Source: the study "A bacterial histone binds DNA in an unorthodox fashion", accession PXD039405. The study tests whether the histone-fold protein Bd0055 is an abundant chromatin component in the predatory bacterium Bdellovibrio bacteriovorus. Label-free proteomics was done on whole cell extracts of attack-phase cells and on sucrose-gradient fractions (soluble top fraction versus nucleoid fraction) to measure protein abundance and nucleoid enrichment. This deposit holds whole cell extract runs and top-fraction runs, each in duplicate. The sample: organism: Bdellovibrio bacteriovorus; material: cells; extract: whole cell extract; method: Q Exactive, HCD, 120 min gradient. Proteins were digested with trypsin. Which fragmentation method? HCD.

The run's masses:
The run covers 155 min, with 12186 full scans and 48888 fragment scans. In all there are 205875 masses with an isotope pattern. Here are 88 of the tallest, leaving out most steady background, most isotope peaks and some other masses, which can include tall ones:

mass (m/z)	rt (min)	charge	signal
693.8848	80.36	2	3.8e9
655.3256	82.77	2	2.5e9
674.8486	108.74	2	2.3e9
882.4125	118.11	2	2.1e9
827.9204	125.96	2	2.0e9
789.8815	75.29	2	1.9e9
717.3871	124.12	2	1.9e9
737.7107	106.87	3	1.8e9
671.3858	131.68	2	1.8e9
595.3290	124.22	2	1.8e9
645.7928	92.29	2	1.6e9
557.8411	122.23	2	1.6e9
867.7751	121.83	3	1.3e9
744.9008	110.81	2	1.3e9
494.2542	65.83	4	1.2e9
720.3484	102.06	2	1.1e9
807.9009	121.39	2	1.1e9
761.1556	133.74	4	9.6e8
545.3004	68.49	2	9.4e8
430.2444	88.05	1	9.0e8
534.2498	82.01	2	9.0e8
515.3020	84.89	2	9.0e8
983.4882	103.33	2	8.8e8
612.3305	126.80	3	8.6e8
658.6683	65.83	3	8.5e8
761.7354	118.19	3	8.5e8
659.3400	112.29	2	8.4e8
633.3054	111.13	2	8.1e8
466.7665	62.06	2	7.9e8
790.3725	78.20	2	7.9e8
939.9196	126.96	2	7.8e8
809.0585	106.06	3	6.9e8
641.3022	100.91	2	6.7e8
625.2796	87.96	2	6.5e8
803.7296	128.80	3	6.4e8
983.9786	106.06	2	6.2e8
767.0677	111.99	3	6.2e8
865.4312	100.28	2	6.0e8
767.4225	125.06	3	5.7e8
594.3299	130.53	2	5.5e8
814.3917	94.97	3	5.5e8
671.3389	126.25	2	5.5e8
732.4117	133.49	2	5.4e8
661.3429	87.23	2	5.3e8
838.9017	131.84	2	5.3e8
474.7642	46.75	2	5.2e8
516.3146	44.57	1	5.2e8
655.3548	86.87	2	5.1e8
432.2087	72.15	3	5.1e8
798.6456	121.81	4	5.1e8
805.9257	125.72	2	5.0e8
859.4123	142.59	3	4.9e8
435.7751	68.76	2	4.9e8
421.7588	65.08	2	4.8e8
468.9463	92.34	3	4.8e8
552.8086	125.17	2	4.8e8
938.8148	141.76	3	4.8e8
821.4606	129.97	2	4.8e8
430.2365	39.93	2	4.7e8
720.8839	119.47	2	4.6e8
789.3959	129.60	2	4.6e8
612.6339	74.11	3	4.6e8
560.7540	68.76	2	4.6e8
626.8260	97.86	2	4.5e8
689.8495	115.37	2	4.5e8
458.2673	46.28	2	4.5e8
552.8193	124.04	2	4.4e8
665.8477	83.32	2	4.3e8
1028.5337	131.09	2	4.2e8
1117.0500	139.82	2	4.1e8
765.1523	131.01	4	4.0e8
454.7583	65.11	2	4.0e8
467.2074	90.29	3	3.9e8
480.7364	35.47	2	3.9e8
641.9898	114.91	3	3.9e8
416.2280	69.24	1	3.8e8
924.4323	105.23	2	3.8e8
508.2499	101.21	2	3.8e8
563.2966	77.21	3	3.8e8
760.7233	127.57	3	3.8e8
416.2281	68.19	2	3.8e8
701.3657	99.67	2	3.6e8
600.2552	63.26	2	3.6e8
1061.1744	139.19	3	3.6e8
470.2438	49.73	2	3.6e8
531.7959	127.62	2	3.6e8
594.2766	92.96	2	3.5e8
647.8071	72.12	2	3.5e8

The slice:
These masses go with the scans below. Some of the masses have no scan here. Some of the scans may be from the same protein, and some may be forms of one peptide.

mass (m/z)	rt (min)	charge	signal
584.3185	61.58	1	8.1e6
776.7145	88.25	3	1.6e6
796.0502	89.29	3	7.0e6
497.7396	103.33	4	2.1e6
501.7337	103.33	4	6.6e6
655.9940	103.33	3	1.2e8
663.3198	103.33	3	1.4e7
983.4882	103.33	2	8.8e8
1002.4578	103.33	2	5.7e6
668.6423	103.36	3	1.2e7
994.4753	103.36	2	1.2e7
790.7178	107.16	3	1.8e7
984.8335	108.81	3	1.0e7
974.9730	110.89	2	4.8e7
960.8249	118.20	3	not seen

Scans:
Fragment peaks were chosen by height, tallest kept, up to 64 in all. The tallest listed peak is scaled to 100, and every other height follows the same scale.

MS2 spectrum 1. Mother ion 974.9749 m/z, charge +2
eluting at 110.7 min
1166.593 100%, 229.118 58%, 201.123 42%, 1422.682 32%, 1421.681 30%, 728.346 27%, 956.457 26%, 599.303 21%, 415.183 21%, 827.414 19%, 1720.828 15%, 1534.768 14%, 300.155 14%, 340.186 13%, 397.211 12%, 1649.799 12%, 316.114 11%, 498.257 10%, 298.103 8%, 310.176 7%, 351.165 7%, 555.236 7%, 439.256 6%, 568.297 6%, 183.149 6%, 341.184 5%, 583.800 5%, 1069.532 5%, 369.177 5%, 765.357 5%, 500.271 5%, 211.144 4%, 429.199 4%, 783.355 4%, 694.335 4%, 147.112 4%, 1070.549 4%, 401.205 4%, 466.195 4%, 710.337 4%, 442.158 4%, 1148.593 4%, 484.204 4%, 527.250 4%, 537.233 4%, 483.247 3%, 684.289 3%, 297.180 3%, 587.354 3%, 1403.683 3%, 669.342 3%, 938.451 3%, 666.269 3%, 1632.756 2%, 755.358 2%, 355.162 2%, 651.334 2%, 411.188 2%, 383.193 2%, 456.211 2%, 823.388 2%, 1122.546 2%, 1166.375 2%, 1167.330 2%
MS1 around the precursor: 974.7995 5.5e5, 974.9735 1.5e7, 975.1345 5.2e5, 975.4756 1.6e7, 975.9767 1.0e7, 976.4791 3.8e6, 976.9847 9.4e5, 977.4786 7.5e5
Leading candidate: VEADLN[Ammonia-loss]GTPIEVETTSYK [likely, 70%]
Protein: Major outer membrane protein (Bd0427, Q6MQN4), if the peptide is right
Peaks accounted for: y1 (147.112), internal PI-CO (183.149), a2 (201.123), internal PI (211.144), b2 (229.118), internal EAD-H2O (298.103), b3 (300.155), y2 (310.176), internal EAD (316.114), internal PIE (340.186), internal LN[Ammonia-loss]GT (369.177), y3 (397.211), b4 (415.183), internal EADL (429.199), internal PIEV (439.256), y4 (498.257), internal PIEVE (568.297), y10(2+) (583.800), y5 (599.303), internal PIEVET (669.342), y6-H2O (710.337), y6 (728.346), a8 (755.358), b8 (783.355), y7 (827.414), y8-H2O (938.451), y8 (956.457), y9 (1069.532), y10-H2O (1148.593), y10 (1166.593), y13 (1421.681), y13 iso1 (1422.682), y14 (1534.768), y15-NH3 (1632.756), y15 (1649.799), y16 (1720.828)

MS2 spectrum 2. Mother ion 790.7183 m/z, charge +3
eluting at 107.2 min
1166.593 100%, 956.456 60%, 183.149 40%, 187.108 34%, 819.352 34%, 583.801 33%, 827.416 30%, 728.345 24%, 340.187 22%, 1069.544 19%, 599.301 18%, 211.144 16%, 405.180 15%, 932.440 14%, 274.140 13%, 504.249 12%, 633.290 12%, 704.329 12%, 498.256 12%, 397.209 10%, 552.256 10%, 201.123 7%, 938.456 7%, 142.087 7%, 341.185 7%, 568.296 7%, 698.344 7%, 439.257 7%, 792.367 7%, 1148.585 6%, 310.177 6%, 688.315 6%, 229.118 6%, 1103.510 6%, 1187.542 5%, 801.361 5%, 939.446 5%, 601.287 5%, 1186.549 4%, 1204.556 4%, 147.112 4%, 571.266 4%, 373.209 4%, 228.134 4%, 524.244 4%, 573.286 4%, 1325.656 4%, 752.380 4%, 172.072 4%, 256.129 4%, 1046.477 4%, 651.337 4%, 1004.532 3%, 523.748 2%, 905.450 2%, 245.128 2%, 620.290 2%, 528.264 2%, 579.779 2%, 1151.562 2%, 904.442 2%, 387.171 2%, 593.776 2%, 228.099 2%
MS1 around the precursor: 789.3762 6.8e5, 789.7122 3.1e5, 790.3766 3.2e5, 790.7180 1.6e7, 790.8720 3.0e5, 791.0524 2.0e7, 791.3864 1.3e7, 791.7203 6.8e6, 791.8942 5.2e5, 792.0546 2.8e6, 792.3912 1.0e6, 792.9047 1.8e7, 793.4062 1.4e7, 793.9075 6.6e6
Leading candidate: MSK[Carboxymethyl]VEADLNGTPIEVETTSYK [likely, 70%]
Protein: Major outer membrane protein (Bd0427, Q6MQN4), if the peptide is right
Peaks accounted for: y1 (147.112), internal NG (172.072), internal PI-CO (183.149), internal VE-CO (201.123), internal PI (211.144), internal LN (228.134), internal VE (229.118), internal GTP (256.129), internal SK[Carboxymethyl] (274.140), y2 (310.177), internal PIE (340.187), internal SK[Carboxymethyl]V (373.209), b3-H2O (387.171), y3 (397.209), b3 (405.180), internal PIEV (439.257), y4 (498.256), b4 (504.249), b9(2+) (523.748), b10(2+) (552.256), internal PIEVE (568.296), y10(2+) (583.801), b11-H2O(2+) (593.776), y5 (599.301), b5 (633.290), b6 (704.329), y6 (728.345), b7 (819.352), y7 (827.416), a8 (904.442), a8 iso1 (905.450), b8 (932.440), y8-H2O (938.456), y8 (956.456), b9 (1046.477), y9 (1069.544), b10 (1103.510), y10-H2O (1148.585), y10 (1166.593), b11-H2O (1186.549), b11-H2O iso1 (1187.542), b11 (1204.556)

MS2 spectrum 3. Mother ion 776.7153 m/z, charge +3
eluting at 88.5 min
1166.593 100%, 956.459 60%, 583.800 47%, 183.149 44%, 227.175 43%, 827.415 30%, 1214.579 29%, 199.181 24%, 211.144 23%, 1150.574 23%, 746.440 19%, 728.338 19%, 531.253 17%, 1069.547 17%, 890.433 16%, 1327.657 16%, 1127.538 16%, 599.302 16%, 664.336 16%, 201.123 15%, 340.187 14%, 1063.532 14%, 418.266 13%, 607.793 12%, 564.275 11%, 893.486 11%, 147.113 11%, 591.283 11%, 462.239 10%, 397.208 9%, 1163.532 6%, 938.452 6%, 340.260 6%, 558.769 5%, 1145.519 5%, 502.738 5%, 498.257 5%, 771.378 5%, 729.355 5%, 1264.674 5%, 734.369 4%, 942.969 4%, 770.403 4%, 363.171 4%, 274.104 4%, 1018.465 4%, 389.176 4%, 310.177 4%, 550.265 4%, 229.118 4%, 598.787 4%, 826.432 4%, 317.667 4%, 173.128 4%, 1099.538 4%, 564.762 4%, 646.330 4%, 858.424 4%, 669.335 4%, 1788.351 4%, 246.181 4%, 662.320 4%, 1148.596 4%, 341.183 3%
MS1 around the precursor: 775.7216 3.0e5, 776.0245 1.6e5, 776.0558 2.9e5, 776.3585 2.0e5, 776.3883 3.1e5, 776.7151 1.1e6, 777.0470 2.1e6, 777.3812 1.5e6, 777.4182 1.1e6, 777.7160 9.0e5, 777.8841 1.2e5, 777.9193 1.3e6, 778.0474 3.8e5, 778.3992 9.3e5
Leading candidate: M[Oxidation]SKVEADLNGTPIEVETTSYK [confident, 99%]
Protein: Major outer membrane protein (Bd0427, Q6MQN4)
Peaks accounted for: y1 (147.113), internal PI-CO (183.149), internal VE-CO (201.123), internal PI (211.144), internal VE (229.118), y2 (310.177), internal PIE (340.187), b3 (363.171), b7(2+) (389.176), y3 (397.208), b4 (462.239), y4 (498.257), b9(2+) (502.738), b10(2+) (531.253), y10(2+) (583.800), b5 (591.283), y5 (599.302), b6 (662.320), y6 (728.338), b8-CH4SO (826.432), y7 (827.415), b8 (890.433), y8-H2O (938.452), y8 (956.459), y9 (1069.547), b11-NH3 (1145.519), y10-H2O (1148.596), y10 (1166.593)

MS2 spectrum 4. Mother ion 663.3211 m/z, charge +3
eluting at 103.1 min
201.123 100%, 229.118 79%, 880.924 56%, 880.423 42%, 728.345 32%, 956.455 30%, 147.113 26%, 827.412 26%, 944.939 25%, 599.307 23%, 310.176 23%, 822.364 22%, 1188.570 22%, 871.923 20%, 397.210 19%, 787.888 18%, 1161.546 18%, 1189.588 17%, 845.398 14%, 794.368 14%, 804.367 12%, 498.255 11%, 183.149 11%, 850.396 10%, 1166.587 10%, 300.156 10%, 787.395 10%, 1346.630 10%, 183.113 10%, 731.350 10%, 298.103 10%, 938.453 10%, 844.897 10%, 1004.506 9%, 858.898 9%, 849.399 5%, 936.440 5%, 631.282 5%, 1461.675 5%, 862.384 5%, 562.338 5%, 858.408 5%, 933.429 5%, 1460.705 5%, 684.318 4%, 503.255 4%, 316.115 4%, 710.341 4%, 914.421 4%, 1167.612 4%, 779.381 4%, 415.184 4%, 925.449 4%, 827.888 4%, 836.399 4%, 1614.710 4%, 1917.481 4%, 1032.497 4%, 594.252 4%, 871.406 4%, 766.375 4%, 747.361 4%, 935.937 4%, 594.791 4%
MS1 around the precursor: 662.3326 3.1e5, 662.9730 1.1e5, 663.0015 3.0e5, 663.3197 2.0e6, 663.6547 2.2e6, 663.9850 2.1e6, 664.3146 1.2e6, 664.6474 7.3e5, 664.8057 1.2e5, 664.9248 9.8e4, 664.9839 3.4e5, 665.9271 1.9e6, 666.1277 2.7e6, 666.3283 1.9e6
Leading candidate: not identified

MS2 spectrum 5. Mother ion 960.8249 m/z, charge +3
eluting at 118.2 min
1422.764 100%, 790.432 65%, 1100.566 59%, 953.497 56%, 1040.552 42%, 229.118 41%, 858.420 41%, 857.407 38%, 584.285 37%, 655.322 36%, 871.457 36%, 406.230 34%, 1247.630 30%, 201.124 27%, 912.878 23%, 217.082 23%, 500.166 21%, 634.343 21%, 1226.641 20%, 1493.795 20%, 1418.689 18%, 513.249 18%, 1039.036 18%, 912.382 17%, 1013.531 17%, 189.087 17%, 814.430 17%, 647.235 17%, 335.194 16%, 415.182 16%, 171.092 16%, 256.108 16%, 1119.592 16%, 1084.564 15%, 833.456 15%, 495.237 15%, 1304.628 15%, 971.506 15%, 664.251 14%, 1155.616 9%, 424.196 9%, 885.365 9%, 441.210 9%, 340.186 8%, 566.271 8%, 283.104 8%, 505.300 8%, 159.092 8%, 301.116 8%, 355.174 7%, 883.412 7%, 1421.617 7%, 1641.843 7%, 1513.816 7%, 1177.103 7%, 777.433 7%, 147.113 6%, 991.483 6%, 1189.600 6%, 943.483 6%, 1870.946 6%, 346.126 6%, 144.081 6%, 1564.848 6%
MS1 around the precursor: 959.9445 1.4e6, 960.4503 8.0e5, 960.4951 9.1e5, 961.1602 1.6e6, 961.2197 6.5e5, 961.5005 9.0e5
Leading candidate: VEADLN[Deamidated]GTPIEVETTSYKVGMVNTLAK [probable, 90%]
Protein: Major outer membrane protein (Bd0427, Q6MQN4)
Peaks accounted for: y1 (147.113), a2 (201.124), b2 (229.118), b4 (415.182), y8 (833.456), y19(2+) (1040.552), y21(2+) (1119.592), y22(2+) (1177.103), y15 (1641.843)

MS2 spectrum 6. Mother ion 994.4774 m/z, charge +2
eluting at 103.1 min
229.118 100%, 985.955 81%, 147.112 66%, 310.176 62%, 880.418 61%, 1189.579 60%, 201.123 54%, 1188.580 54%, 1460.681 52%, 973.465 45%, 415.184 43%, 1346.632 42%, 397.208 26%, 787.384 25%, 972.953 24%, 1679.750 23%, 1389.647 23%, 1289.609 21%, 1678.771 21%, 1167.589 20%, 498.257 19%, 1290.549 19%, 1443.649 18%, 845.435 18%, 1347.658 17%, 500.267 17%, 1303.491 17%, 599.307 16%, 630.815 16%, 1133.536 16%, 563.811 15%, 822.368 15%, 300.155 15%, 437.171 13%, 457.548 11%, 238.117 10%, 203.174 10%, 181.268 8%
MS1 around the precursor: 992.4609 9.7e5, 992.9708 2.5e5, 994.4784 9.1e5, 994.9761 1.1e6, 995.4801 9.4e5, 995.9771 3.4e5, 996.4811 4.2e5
Relative to scan 3, the neutral mass is about 340.18 Da lighter. Recurring here: that scan's y1, y2, y3, y4 and y5.
Leading candidate: VEADLNGTPIEVETTSYK plus a sodium ion in place of a proton (+21.982 Da), site not determined [probable, 90%]
Protein: Major outer membrane protein (Bd0427, Q6MQN4)
Peaks accounted for: y1 (147.112), a2 (201.123), b2 (229.118), b3 (300.155), y2 (310.176), y3 (397.208), b4 (415.184), y4 (498.257), y5 (599.307), y14(2+) (787.384), y16(2+) (880.418), p-NH3(2+) (985.955), y10 (1188.580), y10 iso1 (1189.579), y11 (1289.609), y12 (1346.632), b13 (1389.647), y13-NH3 (1443.649), y13 (1460.681), b16 (1678.771)

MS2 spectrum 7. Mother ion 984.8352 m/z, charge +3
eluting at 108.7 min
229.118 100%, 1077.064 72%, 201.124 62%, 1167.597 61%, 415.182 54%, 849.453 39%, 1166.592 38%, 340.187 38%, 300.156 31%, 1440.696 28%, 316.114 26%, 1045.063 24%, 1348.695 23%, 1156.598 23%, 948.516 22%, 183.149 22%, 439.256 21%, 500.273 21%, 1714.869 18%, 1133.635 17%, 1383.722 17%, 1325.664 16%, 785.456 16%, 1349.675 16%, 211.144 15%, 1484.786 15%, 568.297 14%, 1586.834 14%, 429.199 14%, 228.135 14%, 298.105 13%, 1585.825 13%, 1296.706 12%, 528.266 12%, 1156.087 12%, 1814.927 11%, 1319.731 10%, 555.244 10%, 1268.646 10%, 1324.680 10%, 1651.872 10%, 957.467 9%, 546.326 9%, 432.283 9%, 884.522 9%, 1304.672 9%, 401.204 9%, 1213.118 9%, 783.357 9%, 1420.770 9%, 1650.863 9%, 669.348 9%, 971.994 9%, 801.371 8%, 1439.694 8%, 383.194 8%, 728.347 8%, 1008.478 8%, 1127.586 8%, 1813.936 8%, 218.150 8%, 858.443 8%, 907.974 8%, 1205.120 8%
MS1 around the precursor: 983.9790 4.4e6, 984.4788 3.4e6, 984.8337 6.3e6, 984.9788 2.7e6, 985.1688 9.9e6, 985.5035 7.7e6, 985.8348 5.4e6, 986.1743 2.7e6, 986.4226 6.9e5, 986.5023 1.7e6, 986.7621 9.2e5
Compared with scan 5, this peptide measures about 72.03 Da heavier. Recurring here: scan 5's b2 and b4. Shifted by that mass, divided by the ion's charge: that scan's y22(2+) to 1213.118.
Leading candidate: VEADLNGTPIEVETTSYK[Carbamidomethyl]VGM[Oxidation]VNTLAK [probable, 90%]
Protein: Major outer membrane protein (Bd0427, Q6MQN4)
Peaks accounted for: internal PI-CO (183.149), a2 (201.124), internal PI (211.144), y2 (218.150), internal LN (228.135), b2 (229.118), internal EAD-H2O (298.105), b3 (300.156), internal EAD (316.114), internal PIE (340.187), b4 (415.182), internal EADL (429.199), y4 (432.283), internal PIEV (439.256), a5 (500.273), b5 (528.266), y5 (546.326), internal PIEVE (568.297), internal PIEVET (669.348), b8-NH3 (783.357), y8-CH4SO (785.456), y8 (849.453), y9-CH4SO (884.522), y9 (948.516), y17(2+) (971.994), y19-CH4SO(2+) (1045.063), y19(2+) (1077.064), y20(2+) (1127.586), y10 (1133.635), y21(2+) (1156.087), y21(2+) iso1 (1156.598), y22(2+) (1213.118), y11 (1296.706), y12-CH4SO (1319.731), y12 (1383.722), y13 (1484.786), y14 (1585.825), y14 iso1 (1586.834), y15-CH4SO (1650.863), y15-CH4SO iso1 (1651.872), y15 (1714.869), y16 (1813.936), y16 iso1 (1814.927)

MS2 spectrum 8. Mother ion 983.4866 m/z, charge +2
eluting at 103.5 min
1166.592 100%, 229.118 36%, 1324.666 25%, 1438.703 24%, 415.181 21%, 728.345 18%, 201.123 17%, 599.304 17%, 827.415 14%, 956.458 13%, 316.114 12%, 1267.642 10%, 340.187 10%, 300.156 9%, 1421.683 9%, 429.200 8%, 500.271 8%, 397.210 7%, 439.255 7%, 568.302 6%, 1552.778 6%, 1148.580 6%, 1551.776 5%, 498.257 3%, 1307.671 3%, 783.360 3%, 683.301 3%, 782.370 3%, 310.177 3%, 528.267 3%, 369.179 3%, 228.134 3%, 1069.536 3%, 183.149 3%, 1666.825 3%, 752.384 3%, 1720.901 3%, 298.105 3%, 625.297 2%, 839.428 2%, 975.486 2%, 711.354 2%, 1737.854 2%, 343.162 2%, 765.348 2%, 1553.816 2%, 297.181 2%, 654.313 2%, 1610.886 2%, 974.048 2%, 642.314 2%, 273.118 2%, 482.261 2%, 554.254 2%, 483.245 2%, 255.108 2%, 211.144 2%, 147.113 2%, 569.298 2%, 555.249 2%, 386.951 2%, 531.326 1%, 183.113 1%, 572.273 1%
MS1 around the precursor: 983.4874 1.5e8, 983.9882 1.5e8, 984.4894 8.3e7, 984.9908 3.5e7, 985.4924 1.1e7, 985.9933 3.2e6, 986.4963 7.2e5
Relative to scan 6, this peptide measures about 21.98 Da lighter. The peaks in common include scan 6's b2, b3, b4, y1, y2, y3, y4 and y5. Moved by the same mass: scan 6's y10 to 1166.592, y11 to 1267.642, y12 to 1324.666, y13 to 1438.703.
Leading candidate: VEADLNGTPIEVETTSYK [confident, 99%]
Protein: Major outer membrane protein (Bd0427, Q6MQN4)
Peaks accounted for: y1 (147.113), internal PI-CO (183.149), a2 (201.123), internal PI (211.144), internal LN (228.134), b2 (229.118), internal NGT-H2O (255.108), internal NGT (273.118), internal EAD-H2O (298.105), b3 (300.156), y2 (310.177), internal EAD (316.114), internal PIE (340.187), internal DLN (343.162), y3 (397.210), b4 (415.181), internal EADL (429.200), internal PIEV (439.255), y4 (498.257), a5 (500.271), b5 (528.267), internal PIEVE (568.302), y5 (599.304), b6 (642.314), y6 (728.345), b8-H2O (782.370), b8-NH3 (783.360), y7 (827.415), y8 (956.458), y9 (1069.536), y10-H2O (1148.580), y10 (1166.592), y11 (1267.642), y12 (1324.666), y13-NH3 (1421.683), y13 (1438.703), y14 (1551.776), y14 iso1 (1552.778), y15 (1666.825), y16 (1737.854)

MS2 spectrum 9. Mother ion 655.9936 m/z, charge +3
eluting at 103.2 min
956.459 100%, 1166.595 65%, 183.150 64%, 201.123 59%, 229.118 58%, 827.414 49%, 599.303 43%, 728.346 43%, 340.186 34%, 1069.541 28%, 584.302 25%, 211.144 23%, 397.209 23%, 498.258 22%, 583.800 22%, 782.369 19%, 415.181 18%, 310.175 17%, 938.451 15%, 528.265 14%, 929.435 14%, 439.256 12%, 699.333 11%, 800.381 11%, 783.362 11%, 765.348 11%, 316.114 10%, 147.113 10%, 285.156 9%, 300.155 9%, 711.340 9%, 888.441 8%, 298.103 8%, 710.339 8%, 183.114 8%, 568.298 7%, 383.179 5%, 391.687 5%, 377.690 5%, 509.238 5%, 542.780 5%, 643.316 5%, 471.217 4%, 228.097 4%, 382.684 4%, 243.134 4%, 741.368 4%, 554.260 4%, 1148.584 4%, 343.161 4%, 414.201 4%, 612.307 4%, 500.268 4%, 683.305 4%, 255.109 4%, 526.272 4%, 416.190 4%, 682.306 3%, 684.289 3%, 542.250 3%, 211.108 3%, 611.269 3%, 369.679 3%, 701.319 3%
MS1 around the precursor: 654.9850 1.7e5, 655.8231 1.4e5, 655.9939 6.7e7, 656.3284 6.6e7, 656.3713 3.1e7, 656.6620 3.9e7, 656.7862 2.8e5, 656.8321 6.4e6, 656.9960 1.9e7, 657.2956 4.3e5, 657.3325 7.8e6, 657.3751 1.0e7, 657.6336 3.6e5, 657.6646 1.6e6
The same neutral mass as scan 8, at another charge and at about the same time. Shared peaks include scan 8's y3, y4, y5, y6, y7, y8, y9 and y10.
Leading candidate: VEADLNGTPIEVETTSYK [confident, 99%]
Protein: Major outer membrane protein (Bd0427, Q6MQN4)
Peaks accounted for: y1 (147.113), internal PI-CO (183.150), a2 (201.123), b2-H2O (211.108), internal PI (211.144), b2 (229.118), internal IE (243.134), internal LNG (285.156), internal EAD-H2O (298.103), b3 (300.155), y2 (310.175), internal EAD (316.114), internal PIE (340.186), internal DLN (343.161), y3 (397.209), internal ADLN (414.201), b4 (415.181), internal PIEV (439.256), y4 (498.258), a5 (500.268), y9-H2O(2+) (526.272), b5 (528.265), internal PIEVE (568.298), y10(2+) (583.800), y10(2+) iso1 (584.302), y5 (599.303), b7-NH3 (682.306), b7 (699.333), y6-H2O (710.339), y13-NH3(2+) (711.340), y6 (728.346), b8-H2O (782.369), b8 (800.381), y7 (827.414), y8-H2O (938.451), y8 (956.459), y9 (1069.541), y10-H2O (1148.584), y10 (1166.595)

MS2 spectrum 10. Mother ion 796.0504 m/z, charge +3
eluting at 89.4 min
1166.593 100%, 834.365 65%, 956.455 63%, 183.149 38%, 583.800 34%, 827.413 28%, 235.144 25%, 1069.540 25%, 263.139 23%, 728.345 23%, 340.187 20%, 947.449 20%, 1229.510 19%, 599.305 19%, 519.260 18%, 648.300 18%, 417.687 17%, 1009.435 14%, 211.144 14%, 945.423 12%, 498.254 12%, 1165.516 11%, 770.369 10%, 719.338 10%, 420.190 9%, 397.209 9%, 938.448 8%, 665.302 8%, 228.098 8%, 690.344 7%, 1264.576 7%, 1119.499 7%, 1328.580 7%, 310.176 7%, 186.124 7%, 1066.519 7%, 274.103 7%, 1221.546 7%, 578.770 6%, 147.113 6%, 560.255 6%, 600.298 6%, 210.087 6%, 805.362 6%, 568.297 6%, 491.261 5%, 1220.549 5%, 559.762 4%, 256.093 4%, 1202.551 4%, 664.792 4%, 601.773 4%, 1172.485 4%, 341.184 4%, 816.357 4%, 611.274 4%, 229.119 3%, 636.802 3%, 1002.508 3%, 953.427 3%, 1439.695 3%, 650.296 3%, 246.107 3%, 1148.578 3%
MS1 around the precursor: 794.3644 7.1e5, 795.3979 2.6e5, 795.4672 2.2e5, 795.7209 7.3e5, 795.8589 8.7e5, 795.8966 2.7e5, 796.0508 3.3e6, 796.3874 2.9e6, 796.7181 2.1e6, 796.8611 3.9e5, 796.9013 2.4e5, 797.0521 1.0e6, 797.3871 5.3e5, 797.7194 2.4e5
Against scan 3, the neutral mass is about 58.01 Da heavier. Shared peaks include scan 3's y4, y5, y6, y7, y8, y9, y10 and y10(2+). Shifted by that mass, divided by the ion's charge: that scan's b10(2+) to 560.255.
Leading candidate: M[Oxidation]SK[Carboxymethyl]VEADLNGTPIEVETTSYK [likely, 65%]
Protein: Major outer membrane protein (Bd0427, Q6MQN4), if the peptide is right
Peaks accounted for: y1 (147.113), internal PI-CO (183.149), internal PI (211.144), internal VE (229.119), y2 (310.176), internal PIE (340.187), y3 (397.209), y4 (498.254), b10(2+) (560.255), internal PIEVE (568.297), y10(2+) (583.800), y5 (599.305), b11-H2O(2+) (601.773), b12-H2O(2+) (650.296), y6 (728.345), y7 (827.413), y8-H2O (938.448), y8 (956.455), y9 (1069.540), b10 (1119.499), y10-H2O (1148.578), y10 (1166.593), b11 (1220.549), b11 iso1 (1221.546)

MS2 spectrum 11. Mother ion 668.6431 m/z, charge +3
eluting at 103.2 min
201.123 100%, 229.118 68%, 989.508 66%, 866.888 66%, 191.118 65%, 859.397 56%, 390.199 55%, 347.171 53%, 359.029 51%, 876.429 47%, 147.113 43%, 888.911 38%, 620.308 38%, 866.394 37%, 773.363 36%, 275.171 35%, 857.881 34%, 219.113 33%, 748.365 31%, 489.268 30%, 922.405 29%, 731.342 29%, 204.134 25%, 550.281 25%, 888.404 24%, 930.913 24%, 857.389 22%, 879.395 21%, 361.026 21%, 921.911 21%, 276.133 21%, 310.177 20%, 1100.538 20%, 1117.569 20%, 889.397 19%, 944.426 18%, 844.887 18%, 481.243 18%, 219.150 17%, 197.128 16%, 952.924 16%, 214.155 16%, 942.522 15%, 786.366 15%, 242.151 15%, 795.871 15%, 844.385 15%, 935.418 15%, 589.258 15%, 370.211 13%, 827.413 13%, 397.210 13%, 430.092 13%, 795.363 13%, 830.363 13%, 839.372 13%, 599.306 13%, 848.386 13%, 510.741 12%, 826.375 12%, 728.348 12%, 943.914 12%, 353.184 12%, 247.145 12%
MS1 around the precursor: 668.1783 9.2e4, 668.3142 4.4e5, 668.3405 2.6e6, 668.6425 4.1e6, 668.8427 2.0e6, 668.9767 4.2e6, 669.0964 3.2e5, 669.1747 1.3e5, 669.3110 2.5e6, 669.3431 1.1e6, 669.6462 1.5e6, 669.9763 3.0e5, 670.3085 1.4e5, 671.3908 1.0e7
Compared with scan 9, this peptide measures about 37.95 Da heavier. The peaks in common include that scan's b2, y1, y2, y3, y5, y6 and y7.
Leading candidate: VEADLNGTPIEVETTSYK plus a calcium ion in place of two protons (+37.947 Da), site not determined [probable, 90%]
Protein: Major outer membrane protein (Bd0427, Q6MQN4)
Peaks accounted for: y1 (147.113), a2 (201.123), b2 (229.118), y2 (310.177), y3 (397.210), y5 (599.306), y6 (728.348), y14-H2O(2+) (786.366), y14(2+) (795.363), y14(2+) iso1 (795.871), y7 (827.413), y16-H2O(2+) (879.395), y16(2+) (888.404), y16(2+) iso1 (888.911), y17-H2O(2+) (943.914), y17(2+) (952.924)

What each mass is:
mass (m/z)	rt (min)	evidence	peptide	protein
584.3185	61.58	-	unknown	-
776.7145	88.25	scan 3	M[Oxidation]SKVEADLNGTPIEVETTSYK	Major outer membrane protein (Q6MQN4)
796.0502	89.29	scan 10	M[Oxidation]SK[Carboxymethyl]VEADLNGTPIEVETTSYK (uncertain)	Major outer membrane protein (Q6MQN4), if the peptide is right
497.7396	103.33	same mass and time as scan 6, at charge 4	VEADLNGTPIEVETTSYK + a sodium ion in place of a proton (+21.982 Da) (site open)	Major outer membrane protein (Q6MQN4)
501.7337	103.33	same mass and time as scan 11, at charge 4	VEADLNGTPIEVETTSYK plus a calcium ion in place of two protons (+37.947 Da), site not determined	Major outer membrane protein (Q6MQN4)
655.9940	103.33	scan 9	VEADLNGTPIEVETTSYK	Major outer membrane protein (Q6MQN4)
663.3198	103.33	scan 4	unknown	-
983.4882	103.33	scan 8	VEADLNGTPIEVETTSYK	Major outer membrane protein (Q6MQN4)
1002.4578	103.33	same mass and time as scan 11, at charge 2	VEADLNGTPIEVETTSYK, carrying a calcium ion in place of two protons (+37.947 Da) at an undetermined site	Major outer membrane protein (Q6MQN4)
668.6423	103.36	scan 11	VEADLNGTPIEVETTSYK with a calcium ion in place of two protons (+37.947 Da); the site is not settled	Major outer membrane protein (Q6MQN4)
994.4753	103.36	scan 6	VEADLNGTPIEVETTSYK, carrying a sodium ion in place of a proton (+21.982 Da) at an undetermined site	Major outer membrane protein (Q6MQN4)
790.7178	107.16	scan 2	MSK[Carboxymethyl]VEADLNGTPIEVETTSYK (uncertain)	Major outer membrane protein (Q6MQN4), if the peptide is right
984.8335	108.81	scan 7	VEADLNGTPIEVETTSYK[Carbamidomethyl]VGM[Oxidation]VNTLAK	Major outer membrane protein (Q6MQN4)
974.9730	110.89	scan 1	VEADLN[Ammonia-loss]GTPIEVETTSYK (uncertain)	Major outer membrane protein (Q6MQN4), if the peptide is right
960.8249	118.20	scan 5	VEADLN[Deamidated]GTPIEVETTSYKVGMVNTLAK	Major outer membrane protein (Q6MQN4)

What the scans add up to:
- Scans 3, 5, 6, 7, 8, 9 and 11: 3 peptides of Major outer membrane protein (Bd0427, Q6MQN4). These scans cover residues 213-242 of its 353 residues. Scans 1, 2 and 10 may belong here too.